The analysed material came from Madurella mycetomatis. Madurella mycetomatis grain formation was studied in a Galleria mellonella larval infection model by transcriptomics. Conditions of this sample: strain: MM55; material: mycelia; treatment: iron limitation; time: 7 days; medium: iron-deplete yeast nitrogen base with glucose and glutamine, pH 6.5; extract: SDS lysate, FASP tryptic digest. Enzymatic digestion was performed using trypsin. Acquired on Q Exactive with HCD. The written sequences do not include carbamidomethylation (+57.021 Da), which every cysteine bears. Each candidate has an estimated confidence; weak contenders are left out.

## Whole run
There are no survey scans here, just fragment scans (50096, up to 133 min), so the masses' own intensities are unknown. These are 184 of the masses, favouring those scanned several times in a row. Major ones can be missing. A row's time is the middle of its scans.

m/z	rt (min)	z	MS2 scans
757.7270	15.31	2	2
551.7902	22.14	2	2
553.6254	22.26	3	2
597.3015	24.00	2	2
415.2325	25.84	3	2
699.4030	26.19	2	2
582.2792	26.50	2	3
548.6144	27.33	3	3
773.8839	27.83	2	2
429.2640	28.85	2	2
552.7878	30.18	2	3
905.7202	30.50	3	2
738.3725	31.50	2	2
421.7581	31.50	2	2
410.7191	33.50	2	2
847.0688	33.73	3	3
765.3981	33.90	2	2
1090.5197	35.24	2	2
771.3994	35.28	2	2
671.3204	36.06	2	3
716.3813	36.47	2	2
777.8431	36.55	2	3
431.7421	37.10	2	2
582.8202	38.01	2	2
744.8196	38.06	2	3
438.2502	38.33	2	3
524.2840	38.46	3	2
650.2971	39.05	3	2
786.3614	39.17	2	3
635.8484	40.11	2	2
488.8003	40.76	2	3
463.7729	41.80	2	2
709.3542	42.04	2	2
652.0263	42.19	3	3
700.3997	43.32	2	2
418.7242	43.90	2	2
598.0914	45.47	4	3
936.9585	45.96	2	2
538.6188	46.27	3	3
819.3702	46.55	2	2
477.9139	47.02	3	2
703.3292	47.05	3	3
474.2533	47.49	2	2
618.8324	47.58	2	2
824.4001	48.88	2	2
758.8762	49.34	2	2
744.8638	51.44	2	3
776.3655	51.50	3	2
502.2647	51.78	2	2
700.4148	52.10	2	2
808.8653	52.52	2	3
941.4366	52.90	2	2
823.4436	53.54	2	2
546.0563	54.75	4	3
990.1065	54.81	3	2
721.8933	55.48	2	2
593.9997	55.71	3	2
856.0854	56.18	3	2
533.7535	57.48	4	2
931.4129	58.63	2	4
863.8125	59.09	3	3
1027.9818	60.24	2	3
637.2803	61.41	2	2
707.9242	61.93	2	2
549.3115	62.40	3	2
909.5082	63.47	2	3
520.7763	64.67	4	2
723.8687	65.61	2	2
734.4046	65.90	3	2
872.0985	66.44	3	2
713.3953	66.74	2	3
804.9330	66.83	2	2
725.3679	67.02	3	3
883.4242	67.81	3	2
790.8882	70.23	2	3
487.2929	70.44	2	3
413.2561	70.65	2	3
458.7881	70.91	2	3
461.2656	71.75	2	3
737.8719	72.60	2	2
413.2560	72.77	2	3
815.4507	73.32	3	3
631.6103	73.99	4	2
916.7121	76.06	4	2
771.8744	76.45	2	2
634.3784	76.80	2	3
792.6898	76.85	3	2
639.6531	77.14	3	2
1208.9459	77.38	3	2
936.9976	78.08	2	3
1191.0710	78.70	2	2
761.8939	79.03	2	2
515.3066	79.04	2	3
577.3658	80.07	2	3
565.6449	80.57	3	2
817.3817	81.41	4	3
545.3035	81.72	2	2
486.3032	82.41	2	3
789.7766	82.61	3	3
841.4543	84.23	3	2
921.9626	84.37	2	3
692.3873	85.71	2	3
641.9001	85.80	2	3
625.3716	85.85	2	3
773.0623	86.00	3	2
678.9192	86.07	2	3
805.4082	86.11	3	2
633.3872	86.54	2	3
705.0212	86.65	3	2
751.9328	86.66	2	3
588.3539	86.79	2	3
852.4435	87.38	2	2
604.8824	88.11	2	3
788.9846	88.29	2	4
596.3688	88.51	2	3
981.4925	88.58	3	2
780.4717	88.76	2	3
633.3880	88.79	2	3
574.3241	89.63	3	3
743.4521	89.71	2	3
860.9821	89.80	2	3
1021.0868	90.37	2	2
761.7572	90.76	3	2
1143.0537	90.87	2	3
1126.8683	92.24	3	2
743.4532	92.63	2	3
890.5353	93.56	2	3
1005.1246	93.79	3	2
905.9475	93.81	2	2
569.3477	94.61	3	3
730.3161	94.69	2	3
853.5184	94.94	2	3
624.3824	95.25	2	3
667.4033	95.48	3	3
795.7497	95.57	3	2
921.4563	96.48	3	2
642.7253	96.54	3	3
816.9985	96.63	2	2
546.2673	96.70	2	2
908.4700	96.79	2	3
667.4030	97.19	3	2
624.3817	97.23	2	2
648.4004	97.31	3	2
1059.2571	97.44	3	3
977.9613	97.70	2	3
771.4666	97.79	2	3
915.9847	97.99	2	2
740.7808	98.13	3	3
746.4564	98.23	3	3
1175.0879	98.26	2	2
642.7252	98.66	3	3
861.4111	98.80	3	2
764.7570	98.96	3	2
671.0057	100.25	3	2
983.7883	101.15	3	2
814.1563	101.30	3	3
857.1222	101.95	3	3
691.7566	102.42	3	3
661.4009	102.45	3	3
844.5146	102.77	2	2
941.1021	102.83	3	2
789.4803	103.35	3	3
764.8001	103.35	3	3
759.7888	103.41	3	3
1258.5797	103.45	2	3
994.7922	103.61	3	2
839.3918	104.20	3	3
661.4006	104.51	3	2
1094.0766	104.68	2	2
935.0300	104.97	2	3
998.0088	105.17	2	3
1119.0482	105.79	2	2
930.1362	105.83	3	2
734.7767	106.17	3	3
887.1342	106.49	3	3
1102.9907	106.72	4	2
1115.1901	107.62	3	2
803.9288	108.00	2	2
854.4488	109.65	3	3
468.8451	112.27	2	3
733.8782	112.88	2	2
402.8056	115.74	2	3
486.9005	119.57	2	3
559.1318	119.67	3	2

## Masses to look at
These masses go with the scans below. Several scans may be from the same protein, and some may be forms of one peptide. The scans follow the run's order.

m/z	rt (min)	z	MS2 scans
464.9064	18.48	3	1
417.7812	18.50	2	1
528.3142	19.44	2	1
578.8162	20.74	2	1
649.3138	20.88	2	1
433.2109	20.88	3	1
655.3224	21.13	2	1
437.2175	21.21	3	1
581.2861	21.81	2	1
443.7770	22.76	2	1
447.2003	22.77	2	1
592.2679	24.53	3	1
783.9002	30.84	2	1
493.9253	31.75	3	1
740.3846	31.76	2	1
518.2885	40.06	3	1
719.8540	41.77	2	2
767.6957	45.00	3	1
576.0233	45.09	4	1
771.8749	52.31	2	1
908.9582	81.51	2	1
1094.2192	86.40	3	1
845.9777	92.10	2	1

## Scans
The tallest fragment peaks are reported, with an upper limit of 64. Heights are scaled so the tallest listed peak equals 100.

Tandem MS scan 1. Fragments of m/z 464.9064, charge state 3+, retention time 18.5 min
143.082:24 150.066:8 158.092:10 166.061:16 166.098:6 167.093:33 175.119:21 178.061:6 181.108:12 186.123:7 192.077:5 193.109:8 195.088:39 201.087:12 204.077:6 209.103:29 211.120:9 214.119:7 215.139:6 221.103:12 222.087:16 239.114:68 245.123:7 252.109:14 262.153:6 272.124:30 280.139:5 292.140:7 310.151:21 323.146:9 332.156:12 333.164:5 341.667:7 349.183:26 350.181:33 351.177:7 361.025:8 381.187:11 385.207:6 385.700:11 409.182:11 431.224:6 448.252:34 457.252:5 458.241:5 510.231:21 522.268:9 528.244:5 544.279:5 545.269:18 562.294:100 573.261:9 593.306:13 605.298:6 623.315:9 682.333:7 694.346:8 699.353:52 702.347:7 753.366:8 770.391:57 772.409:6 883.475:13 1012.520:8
Peptide call: THAAEIAHNVSSR
Chance of being right: 90%
Other possibilities: none close
Protein: 60S ribosomal protein L32 (MMYC01_207776, A0A175VX28)
Identified fragments: y1 at 175.12, y2 at 262.15, y3 at 349.18, y4 at 448.25, y5 at 562.29, y6 at 699.35, y6^2 at 350.18, y7 at 770.39, y7^2 at 385.70, y8 at 883.48, y9 at 1012.52, b2 at 239.11, b3 at 310.15, b4 at 381.19, b5 at 510.23, b6 at 623.32, b7 at 694.35, y1-17 at 158.09, y2-17 at 245.12, y3-17 at 332.16, y4-17 at 431.22, y5-18 at 544.28, y5-17 at 545.27, y6-17 at 682.33, y6-17^2 at 341.67, y7-17 at 753.37, b2-18 at 221.10, b3-18 at 292.14, a2 at 211.12, int(AA) at 143.08, int(HA-28) at 181.11, int(NV-28) at 186.12, int(AE) at 201.09, int(HA) at 209.10, int(NV) at 214.12, int(HN) at 252.11, int(AAE) at 272.12, int(HAA) at 280.14, int(AHN) at 323.15, int(HNV) at 351.18, int(AAEI) at 385.21, int(HAAE) at 409.18

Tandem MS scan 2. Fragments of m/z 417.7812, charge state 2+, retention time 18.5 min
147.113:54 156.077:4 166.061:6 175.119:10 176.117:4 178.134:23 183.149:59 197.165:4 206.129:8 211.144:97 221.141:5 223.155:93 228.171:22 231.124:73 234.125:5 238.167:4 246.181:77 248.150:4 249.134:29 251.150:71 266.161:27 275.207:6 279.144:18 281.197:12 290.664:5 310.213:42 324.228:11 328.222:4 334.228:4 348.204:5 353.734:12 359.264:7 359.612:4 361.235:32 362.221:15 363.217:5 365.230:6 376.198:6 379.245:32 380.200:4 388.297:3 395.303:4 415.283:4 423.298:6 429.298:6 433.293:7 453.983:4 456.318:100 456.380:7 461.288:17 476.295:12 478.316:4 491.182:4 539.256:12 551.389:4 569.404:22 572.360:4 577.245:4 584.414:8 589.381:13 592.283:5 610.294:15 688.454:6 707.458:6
Peptide call: KHIPIVK
Chance of being right: 99%
Other possibilities: none close
Protein: 60S ribosomal protein L32 (MMYC01_207776, A0A175VX28)
Identified fragments: y1 at 147.11, y2 at 246.18, y3 at 359.26, y4 at 456.32, y5 at 569.40, y6^2 at 353.73, b2 at 266.16, b3 at 379.25, b4 at 476.30, b5 at 589.38, b6 at 688.45, y2-18 at 228.17, b2-18 at 248.15, b2-17 at 249.13, b3-18 at 361.24, b3-17 at 362.22, b5-17 at 572.36, a2 at 238.17, int(PIV) at 310.21, int(IPI) at 324.23, int(HIP) at 348.20, int(IPIV) at 423.30, int(HIPI) at 461.29

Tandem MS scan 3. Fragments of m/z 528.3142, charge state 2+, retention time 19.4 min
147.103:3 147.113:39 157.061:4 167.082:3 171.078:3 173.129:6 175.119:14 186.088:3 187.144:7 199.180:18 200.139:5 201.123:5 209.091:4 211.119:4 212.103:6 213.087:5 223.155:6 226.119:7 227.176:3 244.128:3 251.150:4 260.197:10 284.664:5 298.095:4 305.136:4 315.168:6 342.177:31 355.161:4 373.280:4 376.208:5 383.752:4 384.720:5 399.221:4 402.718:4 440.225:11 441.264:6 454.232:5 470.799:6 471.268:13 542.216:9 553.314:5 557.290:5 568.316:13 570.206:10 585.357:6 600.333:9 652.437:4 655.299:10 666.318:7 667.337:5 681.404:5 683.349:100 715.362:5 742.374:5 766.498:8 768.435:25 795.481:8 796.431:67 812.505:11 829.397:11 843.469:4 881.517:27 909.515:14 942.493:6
Peptide call: DKARPDLIK
Chance of being right: 99%
Other possibilities: none close
Protein: fumarate reductase (NADH) (MMYC01_206664, A0A175VVK1)
Identified fragments: y1 at 147.11, y2 at 260.20, y3 at 373.28, y5 at 585.36, y7 at 812.51, y8^2 at 470.80, b2 at 244.13, b3 at 315.17, b4 at 471.27, b5 at 568.32, b5^2 at 284.66, b6 at 683.35, b6^2 at 342.18, b7 at 796.43, b8 at 909.52, y7-17 at 795.48, b2-18 at 226.12, b6-17 at 666.32, a7 at 768.44, a8 at 881.52, int(LI-28) at 199.18, int(KA) at 200.14, int(PD) at 213.09, int(LI) at 227.18, int(ARPD) at 440.23

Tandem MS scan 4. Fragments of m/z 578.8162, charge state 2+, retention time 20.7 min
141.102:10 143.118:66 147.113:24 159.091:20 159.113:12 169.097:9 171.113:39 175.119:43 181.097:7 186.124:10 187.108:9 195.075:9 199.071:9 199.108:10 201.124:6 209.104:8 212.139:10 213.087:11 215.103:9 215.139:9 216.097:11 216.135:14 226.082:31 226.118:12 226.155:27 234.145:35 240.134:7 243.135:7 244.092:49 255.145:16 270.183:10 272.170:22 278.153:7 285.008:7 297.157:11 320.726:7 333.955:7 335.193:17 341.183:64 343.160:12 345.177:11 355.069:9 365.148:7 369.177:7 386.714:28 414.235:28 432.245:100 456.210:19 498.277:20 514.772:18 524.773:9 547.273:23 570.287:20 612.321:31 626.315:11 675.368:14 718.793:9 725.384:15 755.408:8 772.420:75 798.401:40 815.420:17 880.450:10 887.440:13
Peptide call: GLVDPKDPTSK
Chance of being right: 99%
Other possibilities: none close
Protein: fumarate reductase (NADH) (MMYC01_206664, A0A175VVK1)
Identified fragments: y1 at 147.11, y2 at 234.15, y3 at 335.19, y4 at 432.25, y5 at 547.27, y6 at 675.37, y7 at 772.42, y7^2 at 386.71, y8 at 887.44, b2 at 171.11, b3 at 270.18, b7 at 725.38, y2-18 at 216.14, y4-18 at 414.24, a2 at 143.12, int(PT-18) at 181.10, int(VD-28) at 187.11, int(PT) at 199.11, int(DP) at 213.09, int(VD) at 215.10, int(PK) at 226.16, int(DPK) at 341.18, int(DPKD) at 456.21, int(PKDPTS) at 626.32

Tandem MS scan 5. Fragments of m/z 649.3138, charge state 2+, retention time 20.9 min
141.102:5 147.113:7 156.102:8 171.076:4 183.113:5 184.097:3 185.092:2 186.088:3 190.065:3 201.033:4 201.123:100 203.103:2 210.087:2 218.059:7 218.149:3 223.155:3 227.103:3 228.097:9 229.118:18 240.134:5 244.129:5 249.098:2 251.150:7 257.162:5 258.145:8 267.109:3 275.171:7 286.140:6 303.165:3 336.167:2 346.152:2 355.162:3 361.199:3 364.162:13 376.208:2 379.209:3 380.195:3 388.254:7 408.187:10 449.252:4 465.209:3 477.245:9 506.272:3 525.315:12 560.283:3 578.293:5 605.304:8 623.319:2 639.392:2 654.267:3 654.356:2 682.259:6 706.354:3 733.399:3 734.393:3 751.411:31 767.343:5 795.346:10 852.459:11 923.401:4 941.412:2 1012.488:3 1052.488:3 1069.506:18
Peptide call: DIGCTPEHLQK
Chance of being right: 99%
Other possibilities: none close
Protein: fumarate reductase (NADH) (MMYC01_206664, A0A175VVK1)
Identified fragments: y1 at 147.11, y2 at 275.17, y3 at 388.25, y4 at 525.32, y5 at 654.36, y6 at 751.41, y6^2 at 376.21, y7 at 852.46, y8 at 1012.49, y9 at 1069.51, b2 at 229.12, b3 at 286.14, y2-18 at 257.16, y6-18 at 733.40, y9-17 at 1052.49, a2 at 201.12, a3 at 258.15, int(GC-28) at 190.07, int(GC) at 218.06, int(HL-28) at 223.16, int(PE) at 227.10, int(EH-18) at 249.10, int(HL) at 251.15, int(EH) at 267.11, int(PEH-18) at 346.15, int(PEH) at 364.16, int(HLQ) at 379.21, int(EHL) at 380.20, int(TPEH) at 465.21, int(PEHL) at 477.25, int(PEHLQ) at 605.30

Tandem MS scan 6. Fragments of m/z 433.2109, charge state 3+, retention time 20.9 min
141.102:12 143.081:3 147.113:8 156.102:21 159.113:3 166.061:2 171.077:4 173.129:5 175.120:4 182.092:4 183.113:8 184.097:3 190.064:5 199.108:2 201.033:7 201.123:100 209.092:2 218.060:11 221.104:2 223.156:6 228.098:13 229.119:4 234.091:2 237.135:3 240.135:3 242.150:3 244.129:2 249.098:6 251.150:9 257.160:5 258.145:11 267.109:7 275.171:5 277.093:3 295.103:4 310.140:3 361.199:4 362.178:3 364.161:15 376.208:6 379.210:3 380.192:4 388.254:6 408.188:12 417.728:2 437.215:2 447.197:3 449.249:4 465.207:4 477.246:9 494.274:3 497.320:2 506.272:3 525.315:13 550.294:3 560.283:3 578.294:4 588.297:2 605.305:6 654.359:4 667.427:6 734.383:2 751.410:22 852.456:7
The same neutral mass as scan 5, at another charge and at about the same time. Shared peaks include scan 5's y1, y2, y3, y4, y5, y6, y6^2 and y7.
Peptide call: DIGCTPEHLQK
Chance of being right: 99%
Other possibilities: none close
Protein: fumarate reductase (NADH) (MMYC01_206664, A0A175VVK1)
Identified fragments: y1 at 147.11, y2 at 275.17, y3 at 388.25, y4 at 525.32, y5 at 654.36, y6 at 751.41, y6^2 at 376.21, y7 at 852.46, b2 at 229.12, y2-18 at 257.16, y6-17 at 734.38, y7-18^2 at 417.73, a2 at 201.12, a3 at 258.15, int(GC-28) at 190.06, int(TP) at 199.11, int(GC) at 218.06, int(HL-28) at 223.16, int(LQ) at 242.15, int(EH-18) at 249.10, int(HL) at 251.15, int(EH) at 267.11, int(PEH) at 364.16, int(HLQ) at 379.21, int(EHL) at 380.19, int(TPEH) at 465.21, int(PEHL) at 477.25, int(PEHLQ) at 605.31

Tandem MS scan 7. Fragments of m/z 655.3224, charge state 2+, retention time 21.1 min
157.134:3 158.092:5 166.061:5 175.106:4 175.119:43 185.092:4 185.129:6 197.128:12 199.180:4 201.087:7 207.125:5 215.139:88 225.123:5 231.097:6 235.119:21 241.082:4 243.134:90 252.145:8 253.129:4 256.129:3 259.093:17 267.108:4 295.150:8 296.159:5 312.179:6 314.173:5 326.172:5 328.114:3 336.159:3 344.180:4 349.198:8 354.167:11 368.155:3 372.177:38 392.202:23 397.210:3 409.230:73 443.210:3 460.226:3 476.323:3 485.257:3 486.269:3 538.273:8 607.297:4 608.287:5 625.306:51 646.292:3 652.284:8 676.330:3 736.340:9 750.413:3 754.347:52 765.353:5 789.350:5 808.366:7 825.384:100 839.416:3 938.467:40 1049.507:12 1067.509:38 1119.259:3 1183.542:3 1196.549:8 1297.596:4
Peptide call: LEELAESEPHR
Chance of being right: 99%
Other possibilities: none close
Protein: fumarate reductase (NADH) (MMYC01_206664, A0A175VVK1)
Identified fragments: y1 at 175.12, y2 at 312.18, y3 at 409.23, y4 at 538.27, y5 at 625.31, y6 at 754.35, y7 at 825.38, y8 at 938.47, y9 at 1067.51, y10 at 1196.55, b2 at 243.13, b3 at 372.18, b4 at 485.26, y1-17 at 158.09, y2-17 at 295.15, y3-17 at 392.20, y5-18 at 607.30, y6-18 at 736.34, y7-17 at 808.37, y9-18 at 1049.51, b2-18 at 225.12, b3-18 at 354.17, a2 at 215.14, a3 at 344.18, int(LA-28) at 157.13, int(LA) at 185.13, int(AE) at 201.09, int(PH-28) at 207.13, int(EE-28) at 231.10, int(PH) at 235.12, int(EE-18) at 241.08, int(EE) at 259.09, int(ELA-18) at 296.16, int(ELA) at 314.17, int(EELA) at 443.21

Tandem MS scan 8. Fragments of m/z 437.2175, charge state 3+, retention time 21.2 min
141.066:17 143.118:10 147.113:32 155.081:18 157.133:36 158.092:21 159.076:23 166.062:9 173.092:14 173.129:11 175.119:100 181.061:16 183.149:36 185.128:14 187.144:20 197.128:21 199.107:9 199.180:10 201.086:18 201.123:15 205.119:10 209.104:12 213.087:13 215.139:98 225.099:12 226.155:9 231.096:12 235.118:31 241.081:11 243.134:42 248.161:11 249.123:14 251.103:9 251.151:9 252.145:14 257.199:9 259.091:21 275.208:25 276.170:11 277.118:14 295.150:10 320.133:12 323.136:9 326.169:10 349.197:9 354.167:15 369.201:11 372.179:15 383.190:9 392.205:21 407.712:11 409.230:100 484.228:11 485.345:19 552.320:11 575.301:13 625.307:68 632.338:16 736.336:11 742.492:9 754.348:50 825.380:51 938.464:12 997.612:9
Same neutral mass as scan 7, at another charge and at about the same time. Recurring here: scan 7's b2, b3, y1, y3, y5, y6, y7 and y8.
Peptide call: LEELAESEPHR
Chance of being right: 99%
Other possibilities: none close
Protein: fumarate reductase (NADH) (MMYC01_206664, A0A175VVK1)
Identified fragments: y1 at 175.12, y3 at 409.23, y3^2 at 205.12, y5 at 625.31, y6 at 754.35, y7 at 825.38, y8 at 938.46, b2 at 243.13, b3 at 372.18, y1-17 at 158.09, y2-17 at 295.15, y3-17 at 392.21, y6-18 at 736.34, b3-18 at 354.17, a2 at 215.14, int(LA-28) at 157.13, int(AE-28) at 173.09, int(LA) at 185.13, int(AE) at 201.09, int(EE-28) at 231.10, int(PH) at 235.12, int(EE-18) at 241.08, int(EE) at 259.09

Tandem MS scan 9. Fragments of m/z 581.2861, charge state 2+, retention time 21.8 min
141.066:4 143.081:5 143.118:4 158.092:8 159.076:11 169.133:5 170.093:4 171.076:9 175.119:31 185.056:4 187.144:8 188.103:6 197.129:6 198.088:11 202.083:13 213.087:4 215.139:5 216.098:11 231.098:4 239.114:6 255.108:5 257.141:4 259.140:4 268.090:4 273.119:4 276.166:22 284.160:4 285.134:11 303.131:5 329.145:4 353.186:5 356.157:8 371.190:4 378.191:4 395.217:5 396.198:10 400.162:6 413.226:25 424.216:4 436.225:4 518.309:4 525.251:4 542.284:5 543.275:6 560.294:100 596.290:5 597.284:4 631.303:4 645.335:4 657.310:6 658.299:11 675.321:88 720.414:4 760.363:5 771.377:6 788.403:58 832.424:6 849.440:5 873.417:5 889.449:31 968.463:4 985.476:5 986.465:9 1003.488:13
Peptide call: ASNTLDFHTR
Chance of being right: 99%
Other possibilities: none close
Protein: fumarate reductase (NADH) (MMYC01_206664, A0A175VVK1)
Identified fragments: y1 at 175.12, y2 at 276.17, y3 at 413.23, y4 at 560.29, y5 at 675.32, y6 at 788.40, y7 at 889.45, y8 at 1003.49, b2 at 159.08, b3 at 273.12, y1-17 at 158.09, y2-17 at 259.14, y3-18 at 395.22, y3-17 at 396.20, y4-18 at 542.28, y5-18 at 657.31, y5-17 at 658.30, y6-17 at 771.38, y7-18^2 at 436.23, y8-18 at 985.48, y8-17 at 986.47, b2-18 at 141.07, b3-18 at 255.11, b4-18 at 356.16, int(TL-28) at 187.14, int(NT-28) at 188.10, int(TL-18) at 197.13, int(NT-18) at 198.09, int(SN) at 202.08, int(TL) at 215.14, int(NT) at 216.10, int(HT) at 239.11, int(FH-28) at 257.14, int(FH) at 285.13, int(SNT) at 303.13, int(DFH) at 400.16

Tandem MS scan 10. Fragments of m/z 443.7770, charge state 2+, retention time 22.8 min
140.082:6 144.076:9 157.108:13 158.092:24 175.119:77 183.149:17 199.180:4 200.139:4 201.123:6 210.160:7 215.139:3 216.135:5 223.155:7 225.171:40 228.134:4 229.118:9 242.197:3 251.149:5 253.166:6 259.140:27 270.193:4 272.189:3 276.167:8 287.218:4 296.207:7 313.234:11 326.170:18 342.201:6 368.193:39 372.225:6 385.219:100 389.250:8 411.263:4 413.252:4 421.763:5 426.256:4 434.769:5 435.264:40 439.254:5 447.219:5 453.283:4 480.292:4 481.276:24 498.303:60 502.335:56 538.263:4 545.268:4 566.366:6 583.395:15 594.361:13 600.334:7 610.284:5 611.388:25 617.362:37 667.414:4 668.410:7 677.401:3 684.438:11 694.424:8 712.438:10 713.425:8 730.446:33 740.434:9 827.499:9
Peptide call: RIDIITR
Chance of being right: 99%
Other possibilities: none close
Protein: 60S ribosomal protein L32 (MMYC01_207776, A0A175VX28)
Identified fragments: y1 at 175.12, y2 at 276.17, y3 at 389.25, y4 at 502.34, y5 at 617.36, y6 at 730.45, b2 at 270.19, b3 at 385.22, b4 at 498.30, b5 at 611.39, b6 at 712.44, y1-18 at 157.11, y1-17 at 158.09, y2-17 at 259.14, y3-17 at 372.23, y5-17 at 600.33, y6-17 at 713.43, b2-17 at 253.17, b3-17 at 368.19, b4-18 at 480.29, b4-17 at 481.28, b5-17 at 594.36, b6-18 at 694.42, a2 at 242.20, a5 at 583.40, a6 at 684.44, p-18^2 at 434.77, p-17^2 at 435.26, int(ID-28) at 201.12, int(IT) at 215.14, int(ID) at 229.12, int(IDI) at 342.20

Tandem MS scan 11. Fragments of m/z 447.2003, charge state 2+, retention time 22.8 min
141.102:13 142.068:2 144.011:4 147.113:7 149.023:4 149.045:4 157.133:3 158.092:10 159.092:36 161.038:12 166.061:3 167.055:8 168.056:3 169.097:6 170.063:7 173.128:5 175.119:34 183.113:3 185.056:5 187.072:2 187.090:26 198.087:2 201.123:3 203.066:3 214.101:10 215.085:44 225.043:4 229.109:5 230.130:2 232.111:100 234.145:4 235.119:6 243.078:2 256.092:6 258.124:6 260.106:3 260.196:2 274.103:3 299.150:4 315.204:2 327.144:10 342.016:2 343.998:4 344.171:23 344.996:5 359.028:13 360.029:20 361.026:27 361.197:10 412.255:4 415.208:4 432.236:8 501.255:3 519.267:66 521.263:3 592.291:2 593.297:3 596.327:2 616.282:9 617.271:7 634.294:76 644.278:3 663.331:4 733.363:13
Peptide call: CVDSAWR
Chance of being right: 99%
Other possibilities: none close
Protein: 60S ribosomal protein L32 (MMYC01_207776, A0A175VX28)
Identified fragments: y1 at 175.12, y2 at 361.20, y3 at 432.24, y4 at 519.27, y5 at 634.29, y6 at 733.36, b2 at 260.11, y1-17 at 158.09, y2-17 at 344.17, y3-17 at 415.21, y4-18 at 501.26, y5-18 at 616.28, y5-17 at 617.27, a2 at 232.11, int(DS-18) at 185.06, int(DS) at 203.07, int(AW-28) at 230.13, int(DSA-18) at 256.09, int(AW) at 258.12, int(DSA) at 274.10, immonium W at 159.09

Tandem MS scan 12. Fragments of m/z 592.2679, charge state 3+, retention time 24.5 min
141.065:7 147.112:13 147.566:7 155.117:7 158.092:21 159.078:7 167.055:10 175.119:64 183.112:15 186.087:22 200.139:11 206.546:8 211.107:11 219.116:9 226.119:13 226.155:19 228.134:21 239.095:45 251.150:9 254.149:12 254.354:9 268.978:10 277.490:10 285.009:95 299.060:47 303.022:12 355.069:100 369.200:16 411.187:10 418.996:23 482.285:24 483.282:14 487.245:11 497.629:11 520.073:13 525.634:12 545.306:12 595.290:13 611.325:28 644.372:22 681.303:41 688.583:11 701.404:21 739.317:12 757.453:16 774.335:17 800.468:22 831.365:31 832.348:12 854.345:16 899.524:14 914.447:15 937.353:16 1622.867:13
Peptide call: LNADGDRFCDELGHR
Chance of being right: 99%
Other possibilities: none close
Protein: fumarate reductase (NADH) (MMYC01_206664, A0A175VVK1)
Identified fragments: y1 at 175.12, y3 at 369.20, y4 at 482.29, y5 at 611.33, y11^2 at 681.30, y13^2 at 774.34, y14^2 at 831.37, b2 at 228.13, y1-17 at 158.09, b2-17 at 211.11, a2 at 200.14

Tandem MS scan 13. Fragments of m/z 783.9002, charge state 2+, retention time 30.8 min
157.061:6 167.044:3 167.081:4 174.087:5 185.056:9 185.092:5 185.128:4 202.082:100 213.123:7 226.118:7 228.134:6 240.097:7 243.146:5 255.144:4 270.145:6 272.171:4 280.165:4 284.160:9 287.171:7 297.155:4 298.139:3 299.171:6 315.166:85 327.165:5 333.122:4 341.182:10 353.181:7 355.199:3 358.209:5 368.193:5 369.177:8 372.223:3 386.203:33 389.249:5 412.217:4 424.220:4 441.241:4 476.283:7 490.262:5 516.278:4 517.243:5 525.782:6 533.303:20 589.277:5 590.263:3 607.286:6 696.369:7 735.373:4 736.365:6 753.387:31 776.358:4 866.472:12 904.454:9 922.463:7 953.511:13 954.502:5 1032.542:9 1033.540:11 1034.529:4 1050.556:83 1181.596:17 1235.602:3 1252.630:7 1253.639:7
Peptide call: SNLAMPSIGYGSNKK
Chance of being right: 99%
Other possibilities: none close
Protein: 60S ribosomal protein L32 (MMYC01_207776, A0A175VX28)
Identified fragments: y3 at 389.25, y4 at 476.28, y5 at 533.30, y6 at 696.37, y7 at 753.39, y8 at 866.47, y9 at 953.51, y10 at 1050.56, y10^2 at 525.78, y11 at 1181.60, y12 at 1252.63, b2 at 202.08, b3 at 315.17, b4 at 386.20, b5 at 517.24, y3-17 at 372.22, y5-17 at 516.28, y7-18 at 735.37, y7-17 at 736.37, y10-18 at 1032.54, y12-17 at 1235.60, b2-17 at 185.06, b3-18 at 297.16, b3-17 at 298.14, b4-18 at 368.19, b4-17 at 369.18, a2 at 174.09, a3 at 287.17, a4 at 358.21, int(PS-18) at 167.08, int(PS) at 185.09, int(LA) at 185.13, int(NL) at 228.13, int(NK) at 243.15, int(NLA) at 299.17, int(PSIG) at 355.20, y10-18 M+1 at 1033.54, y12 M+1 at 1253.64

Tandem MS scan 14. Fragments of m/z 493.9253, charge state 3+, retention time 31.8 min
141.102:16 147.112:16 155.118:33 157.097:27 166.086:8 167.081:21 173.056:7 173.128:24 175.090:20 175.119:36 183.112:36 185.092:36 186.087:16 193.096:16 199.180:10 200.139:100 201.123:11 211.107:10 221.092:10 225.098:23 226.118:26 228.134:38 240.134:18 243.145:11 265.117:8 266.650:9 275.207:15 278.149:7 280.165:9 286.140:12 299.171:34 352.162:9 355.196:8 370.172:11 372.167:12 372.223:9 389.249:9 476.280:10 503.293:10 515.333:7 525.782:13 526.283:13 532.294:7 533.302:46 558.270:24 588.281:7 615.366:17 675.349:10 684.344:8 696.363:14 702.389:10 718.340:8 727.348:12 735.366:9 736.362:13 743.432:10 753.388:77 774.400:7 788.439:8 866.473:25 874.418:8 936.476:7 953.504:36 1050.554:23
Compared with scan 13, this peptide measures about 87.03 Da lighter. Recurring here: that scan's y4, y5, y6, y7, y8, y9, y10 and y10^2. Moved by the same mass: that scan's b3 to 228.13 (b2 here), b4 to 299.17 (b3 here).
Peptide call: NLAMPSIGYGSNKK
Chance of being right: 99%
Other possibilities: none close
Protein: 60S ribosomal protein L32 (MMYC01_207776, A0A175VX28)
Identified fragments: y1 at 147.11, y2 at 275.21, y3 at 389.25, y4 at 476.28, y5 at 533.30, y6 at 696.36, y7 at 753.39, y8 at 866.47, y9 at 953.50, y10 at 1050.55, y10^2 at 525.78, b2 at 228.13, b3 at 299.17, y3-17 at 372.22, y7-17 at 736.36, y9-17 at 936.48, b2-17 at 211.11, a2 at 200.14, int(PS-28) at 157.10, int(PS-18) at 167.08, int(SI-28) at 173.13, int(SI-18) at 183.11, int(PS) at 185.09, int(GY-28) at 193.10, int(SI) at 201.12, int(GY) at 221.09, int(NK) at 243.15, int(PSIG) at 355.20, y10^2 M+1 at 526.28

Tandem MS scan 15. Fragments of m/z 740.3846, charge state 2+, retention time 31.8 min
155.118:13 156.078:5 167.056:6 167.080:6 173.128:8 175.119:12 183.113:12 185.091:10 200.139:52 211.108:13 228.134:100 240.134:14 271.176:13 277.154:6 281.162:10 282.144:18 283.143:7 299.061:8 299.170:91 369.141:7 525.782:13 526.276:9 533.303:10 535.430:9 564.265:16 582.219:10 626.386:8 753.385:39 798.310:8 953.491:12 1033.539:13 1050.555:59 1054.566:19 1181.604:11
Same neutral mass as scan 14, at another charge and at about the same time. Recurring here: that scan's b2, b3, y5, y7, y10 and y10^2.
Peptide call: NLAMPSIGYGSNKK
Chance of being right: 90%
Other possibilities: none close
Protein: 60S ribosomal protein L32 (MMYC01_207776, A0A175VX28)
Identified fragments: y5 at 533.30, y7 at 753.39, y10 at 1050.56, y10^2 at 525.78, y11 at 1181.60, b2 at 228.13, b3 at 299.17, y10-17 at 1033.54, b2-17 at 211.11, b3-18 at 281.16, b3-17 at 282.14, a2 at 200.14, a3 at 271.18, int(PS-18) at 167.08, int(PS) at 185.09

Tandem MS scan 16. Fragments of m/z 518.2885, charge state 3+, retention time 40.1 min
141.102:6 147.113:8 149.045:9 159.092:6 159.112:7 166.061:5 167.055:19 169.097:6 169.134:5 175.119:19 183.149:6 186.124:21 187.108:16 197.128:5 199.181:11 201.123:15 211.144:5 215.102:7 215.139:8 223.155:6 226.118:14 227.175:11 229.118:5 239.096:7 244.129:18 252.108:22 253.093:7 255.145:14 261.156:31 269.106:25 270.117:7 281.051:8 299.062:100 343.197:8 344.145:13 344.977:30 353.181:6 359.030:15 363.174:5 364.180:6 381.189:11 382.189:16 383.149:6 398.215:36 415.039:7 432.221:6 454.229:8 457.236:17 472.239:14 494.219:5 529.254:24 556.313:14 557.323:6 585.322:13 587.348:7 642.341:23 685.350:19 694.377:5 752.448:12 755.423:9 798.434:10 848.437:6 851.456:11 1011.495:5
Peptide call: NVKDVELLLMHNK
Chance of being right: 99%
Other possibilities: none close
Protein: 60S ribosomal protein L32 (MMYC01_207776, A0A175VX28)
Identified fragments: y1 at 147.11, y2 at 261.16, y3 at 398.22, y4 at 529.25, y5 at 642.34, y6 at 755.42, b4 at 457.24, b5 at 556.31, b6 at 685.35, b7 at 798.43, y2-17 at 244.13, y3-17 at 381.19, a2 at 186.12, int(VKD) at 343.20, int(DVE) at 344.15, int(LMH) at 382.19, int(MHN) at 383.15, int(KDVE) at 472.24

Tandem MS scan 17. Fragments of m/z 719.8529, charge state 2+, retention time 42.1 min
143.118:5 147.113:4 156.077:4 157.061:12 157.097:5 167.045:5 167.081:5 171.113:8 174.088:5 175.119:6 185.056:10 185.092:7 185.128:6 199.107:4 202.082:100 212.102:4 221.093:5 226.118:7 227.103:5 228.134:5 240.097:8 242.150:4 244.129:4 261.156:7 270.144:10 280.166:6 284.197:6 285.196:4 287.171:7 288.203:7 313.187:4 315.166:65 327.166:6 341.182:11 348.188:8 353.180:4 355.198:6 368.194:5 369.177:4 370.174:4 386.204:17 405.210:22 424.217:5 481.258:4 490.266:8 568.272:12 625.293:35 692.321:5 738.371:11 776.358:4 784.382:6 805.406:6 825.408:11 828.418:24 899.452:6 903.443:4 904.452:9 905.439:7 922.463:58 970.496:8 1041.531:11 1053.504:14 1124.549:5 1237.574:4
Against scan 13, this peptide measures about 128.09 Da lighter. The peaks in common include that scan's b2, b3 and b4. Shifted by that mass: that scan's y3 to 261.16 (y2 here), y4 to 348.19 (y3 here), y5 to 405.21 (y4 here), y6 to 568.27 (y5 here), y7 to 625.29 (y6 here).
Peptide call: SNLAMPSIGYGSNK
Chance of being right: 99%
Other possibilities: none close
Protein: 60S ribosomal protein L32 (MMYC01_207776, A0A175VX28)
Identified fragments: y1 at 147.11, y2 at 261.16, y3 at 348.19, y4 at 405.21, y5 at 568.27, y6 at 625.29, y7 at 738.37, y8 at 825.41, y9 at 922.46, y10 at 1053.50, y11 at 1124.55, b2 at 202.08, b3 at 315.17, b4 at 386.20, y2-17 at 244.13, y9-18 at 904.45, y9-17 at 905.44, b2-17 at 185.06, b4-18 at 368.19, b4-17 at 369.18, a2 at 174.09, a3 at 287.17, int(IG-28) at 143.12, int(PS-28) at 157.10, int(PS-18) at 167.08, int(IG) at 171.11, int(PS) at 185.09, int(LA) at 185.13, int(GY) at 221.09, int(NL) at 228.13, int(PSIG) at 355.20

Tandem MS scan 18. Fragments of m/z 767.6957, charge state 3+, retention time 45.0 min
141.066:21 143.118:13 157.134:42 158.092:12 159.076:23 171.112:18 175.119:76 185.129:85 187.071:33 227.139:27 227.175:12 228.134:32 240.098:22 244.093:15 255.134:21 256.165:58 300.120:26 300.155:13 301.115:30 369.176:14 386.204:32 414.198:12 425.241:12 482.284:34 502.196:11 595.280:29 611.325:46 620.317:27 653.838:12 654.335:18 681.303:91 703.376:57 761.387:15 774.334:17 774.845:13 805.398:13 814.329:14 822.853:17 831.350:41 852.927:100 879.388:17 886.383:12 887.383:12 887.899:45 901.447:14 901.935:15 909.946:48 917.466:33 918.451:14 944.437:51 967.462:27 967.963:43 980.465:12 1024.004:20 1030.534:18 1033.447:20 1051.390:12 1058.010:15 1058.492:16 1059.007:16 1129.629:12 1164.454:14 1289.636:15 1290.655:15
Compared with scan 12, the neutral mass is about 526.28 Da heavier. The peaks in common include scan 12's y1, y4, y5, y11^2, y13^2 and y14^2.
Peptide call: GEGGILLNADGDRFCDELGHR
Chance of being right: 99%
Other possibilities: none close
Protein: fumarate reductase (NADH) (MMYC01_206664, A0A175VVK1)
Identified fragments: y1 at 175.12, y4 at 482.28, y5 at 611.33, y7 at 886.38, y8 at 1033.45, y9^2 at 595.28, y11^2 at 681.30, y13^2 at 774.33, y14^2 at 831.35, y15^2 at 887.90, y16^2 at 944.44, y19^2 at 1058.01, b2 at 187.07, b3 at 244.09, b4 at 301.12, b5 at 414.20, y1-17 at 158.09, y15-17^2 at 879.39, b11-17 at 980.47, a2 at 159.08, a5 at 386.20, int(GGI) at 228.13, int(ELG) at 300.16, y7 M+1 at 887.38

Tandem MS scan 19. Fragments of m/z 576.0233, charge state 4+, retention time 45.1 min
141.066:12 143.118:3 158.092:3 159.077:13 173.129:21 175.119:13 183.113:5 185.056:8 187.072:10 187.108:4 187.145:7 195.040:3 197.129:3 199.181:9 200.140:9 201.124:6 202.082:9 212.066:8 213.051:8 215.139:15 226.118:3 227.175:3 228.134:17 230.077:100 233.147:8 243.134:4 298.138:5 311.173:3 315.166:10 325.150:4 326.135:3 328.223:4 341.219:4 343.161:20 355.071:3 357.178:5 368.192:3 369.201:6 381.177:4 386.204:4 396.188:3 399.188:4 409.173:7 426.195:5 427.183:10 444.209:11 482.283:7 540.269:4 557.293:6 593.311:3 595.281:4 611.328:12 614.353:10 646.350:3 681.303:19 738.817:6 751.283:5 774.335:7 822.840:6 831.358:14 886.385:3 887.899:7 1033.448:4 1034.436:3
The same neutral mass as scan 18, in a different charge state and at about the same time. Recurring here: scan 18's y5, y7, y8, y9^2, y11^2, y13^2, y14^2 and y15^2.
Peptide call: GEGGILLNADGDRFCDELGHR
Chance of being right: 99%
Other possibilities: none close
Protein: fumarate reductase (NADH) (MMYC01_206664, A0A175VVK1)
Identified fragments: y1 at 175.12, y3 at 369.20, y4 at 482.28, y5 at 611.33, y7 at 886.39, y8 at 1033.45, y9^2 at 595.28, y11^2 at 681.30, y12^2 at 738.82, y13^2 at 774.34, y14^2 at 831.36, y15^2 at 887.90, b2 at 187.07, y1-17 at 158.09, y5-18 at 593.31, y14-17^2 at 822.84, b5-18 at 396.19, a2 at 159.08, int(GGI) at 228.13, int(LLN) at 341.22, int(EGGI) at 357.18

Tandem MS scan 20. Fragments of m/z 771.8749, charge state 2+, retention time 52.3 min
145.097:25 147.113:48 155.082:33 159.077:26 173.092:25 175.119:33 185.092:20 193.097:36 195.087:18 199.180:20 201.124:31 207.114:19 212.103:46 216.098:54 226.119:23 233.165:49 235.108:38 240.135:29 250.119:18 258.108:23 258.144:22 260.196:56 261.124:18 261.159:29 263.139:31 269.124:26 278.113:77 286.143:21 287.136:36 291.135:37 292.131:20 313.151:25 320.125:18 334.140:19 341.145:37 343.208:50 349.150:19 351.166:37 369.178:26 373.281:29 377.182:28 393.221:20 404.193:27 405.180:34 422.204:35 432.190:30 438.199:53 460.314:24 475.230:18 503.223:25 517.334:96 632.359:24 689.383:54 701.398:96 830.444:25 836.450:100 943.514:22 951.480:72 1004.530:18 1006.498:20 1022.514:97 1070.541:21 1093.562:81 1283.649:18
Peptide call: ATGGYAADFGDGSLLK
Chance of being right: 99%
Other possibilities: none close
Protein: fumarate reductase (NADH) (MMYC01_206664, A0A175VVK1)
Identified fragments: y1 at 147.11, y2 at 260.20, y3 at 373.28, y4 at 460.31, y5 at 517.33, y6 at 632.36, y7 at 689.38, y8 at 836.45, y9 at 951.48, y10 at 1022.51, b2 at 173.09, b4 at 287.14, b2-18 at 155.08, b3-18 at 212.10, b4-18 at 269.12, b5-18 at 432.19, b6-18 at 503.22, a2 at 145.10, int(TG) at 159.08, int(SL) at 201.12, int(YA-28) at 207.11, int(TGG) at 216.10, int(YA) at 235.11, int(GSL-18) at 240.14, int(AAD) at 258.11, int(GSL) at 258.14, int(GGY) at 278.11, int(GYA) at 292.13, int(DFG) at 320.13, int(ADF) at 334.14, int(GGYA) at 349.15

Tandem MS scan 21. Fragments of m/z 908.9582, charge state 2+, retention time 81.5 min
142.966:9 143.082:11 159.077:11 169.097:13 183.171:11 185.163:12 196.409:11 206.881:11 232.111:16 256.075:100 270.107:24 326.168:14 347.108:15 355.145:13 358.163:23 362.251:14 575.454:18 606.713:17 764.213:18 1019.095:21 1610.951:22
Peptide call: not identified

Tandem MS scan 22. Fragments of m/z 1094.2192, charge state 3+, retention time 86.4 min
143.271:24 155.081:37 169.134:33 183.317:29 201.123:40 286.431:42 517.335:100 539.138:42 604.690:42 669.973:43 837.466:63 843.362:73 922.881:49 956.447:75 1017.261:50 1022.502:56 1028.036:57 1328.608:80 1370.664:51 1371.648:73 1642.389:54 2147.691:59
Peptide call: YEHNGEILSLDGPVVLATGGYAADFGDGSLLK selected as M+2
Chance of being right: 60%
Other possibilities: none close
Protein: fumarate reductase (NADH) (MMYC01_206664, A0A175VVK1), if the peptide is right
Identified fragments: y5 at 517.34, y10 at 1022.50, y14 at 1370.66, b7 at 843.36, b8 at 956.45, b12 at 1328.61

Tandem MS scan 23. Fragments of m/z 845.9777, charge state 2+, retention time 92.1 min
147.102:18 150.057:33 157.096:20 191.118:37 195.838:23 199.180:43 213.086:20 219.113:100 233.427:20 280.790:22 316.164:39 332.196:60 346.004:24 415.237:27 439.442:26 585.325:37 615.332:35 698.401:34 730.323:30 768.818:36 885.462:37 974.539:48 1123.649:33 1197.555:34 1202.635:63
Peptide call: AFLVSNVKDVELLLM
Chance of being right: 70%
Other possibilities: none close
Protein: 60S ribosomal protein L32 (MMYC01_207776, A0A175VX28), if the peptide is right
Identified fragments: y1 at 150.06, b2 at 219.11, b3 at 332.20, b9 at 974.54, b11 at 1202.64, a2 at 191.12

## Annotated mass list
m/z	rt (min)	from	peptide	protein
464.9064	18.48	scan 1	THAAEIAHNVSSR	60S ribosomal protein L32 (A0A175VX28)
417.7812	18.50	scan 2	KHIPIVK	60S ribosomal protein L32 (A0A175VX28)
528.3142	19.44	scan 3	DKARPDLIK	fumarate reductase (NADH) (A0A175VVK1)
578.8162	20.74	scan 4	GLVDPKDPTSK	fumarate reductase (NADH) (A0A175VVK1)
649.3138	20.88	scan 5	DIGCTPEHLQK	fumarate reductase (NADH) (A0A175VVK1)
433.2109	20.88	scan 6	DIGCTPEHLQK	fumarate reductase (NADH) (A0A175VVK1)
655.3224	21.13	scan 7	LEELAESEPHR	fumarate reductase (NADH) (A0A175VVK1)
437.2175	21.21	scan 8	LEELAESEPHR	fumarate reductase (NADH) (A0A175VVK1)
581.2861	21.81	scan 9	ASNTLDFHTR	fumarate reductase (NADH) (A0A175VVK1)
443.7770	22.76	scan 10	RIDIITR	60S ribosomal protein L32 (A0A175VX28)
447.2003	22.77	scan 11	CVDSAWR	60S ribosomal protein L32 (A0A175VX28)
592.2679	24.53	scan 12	LNADGDRFCDELGHR	fumarate reductase (NADH) (A0A175VVK1)
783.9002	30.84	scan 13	SNLAMPSIGYGSNKK	60S ribosomal protein L32 (A0A175VX28)
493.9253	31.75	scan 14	NLAMPSIGYGSNKK	60S ribosomal protein L32 (A0A175VX28)
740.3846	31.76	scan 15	NLAMPSIGYGSNKK	60S ribosomal protein L32 (A0A175VX28)
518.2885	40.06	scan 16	NVKDVELLLMHNK	60S ribosomal protein L32 (A0A175VX28)
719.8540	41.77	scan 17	SNLAMPSIGYGSNK	60S ribosomal protein L32 (A0A175VX28)
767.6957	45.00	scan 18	GEGGILLNADGDRFCDELGHR	fumarate reductase (NADH) (A0A175VVK1)
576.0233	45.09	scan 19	GEGGILLNADGDRFCDELGHR	fumarate reductase (NADH) (A0A175VVK1)
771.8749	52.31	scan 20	ATGGYAADFGDGSLLK	fumarate reductase (NADH) (A0A175VVK1)
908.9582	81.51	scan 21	unlabelled	-
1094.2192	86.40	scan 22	YEHNGEILSLDGPVVLATGGYAADFGDGSLLK selected as M+2 (uncertain)	fumarate reductase (NADH) (A0A175VVK1), if the peptide is right
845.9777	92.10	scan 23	AFLVSNVKDVELLLM (uncertain)	60S ribosomal protein L32 (A0A175VX28), if the peptide is right

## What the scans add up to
- Scans 1, 2, 10, 11, 13, 14, 15, 16 and 17: 8 peptides of 60S ribosomal protein L32 (MMYC01_207776, A0A175VX28). These scans cover residues 6-12, 28-34, 49-63, 79-104 and 106-112 of its 131 residues. Scan 23 may belong here too.
- Scans 3, 4, 5, 6, 7, 8, 9, 12, 18, 19 and 20: 8 peptides of fumarate reductase (NADH) (MMYC01_206664, A0A175VVK1). These scans cover residues 78-86, 142-152, 192-207, 251-261, 272-292, 318-327 and 346-356 of its 619 residues. Scan 22 may belong here too.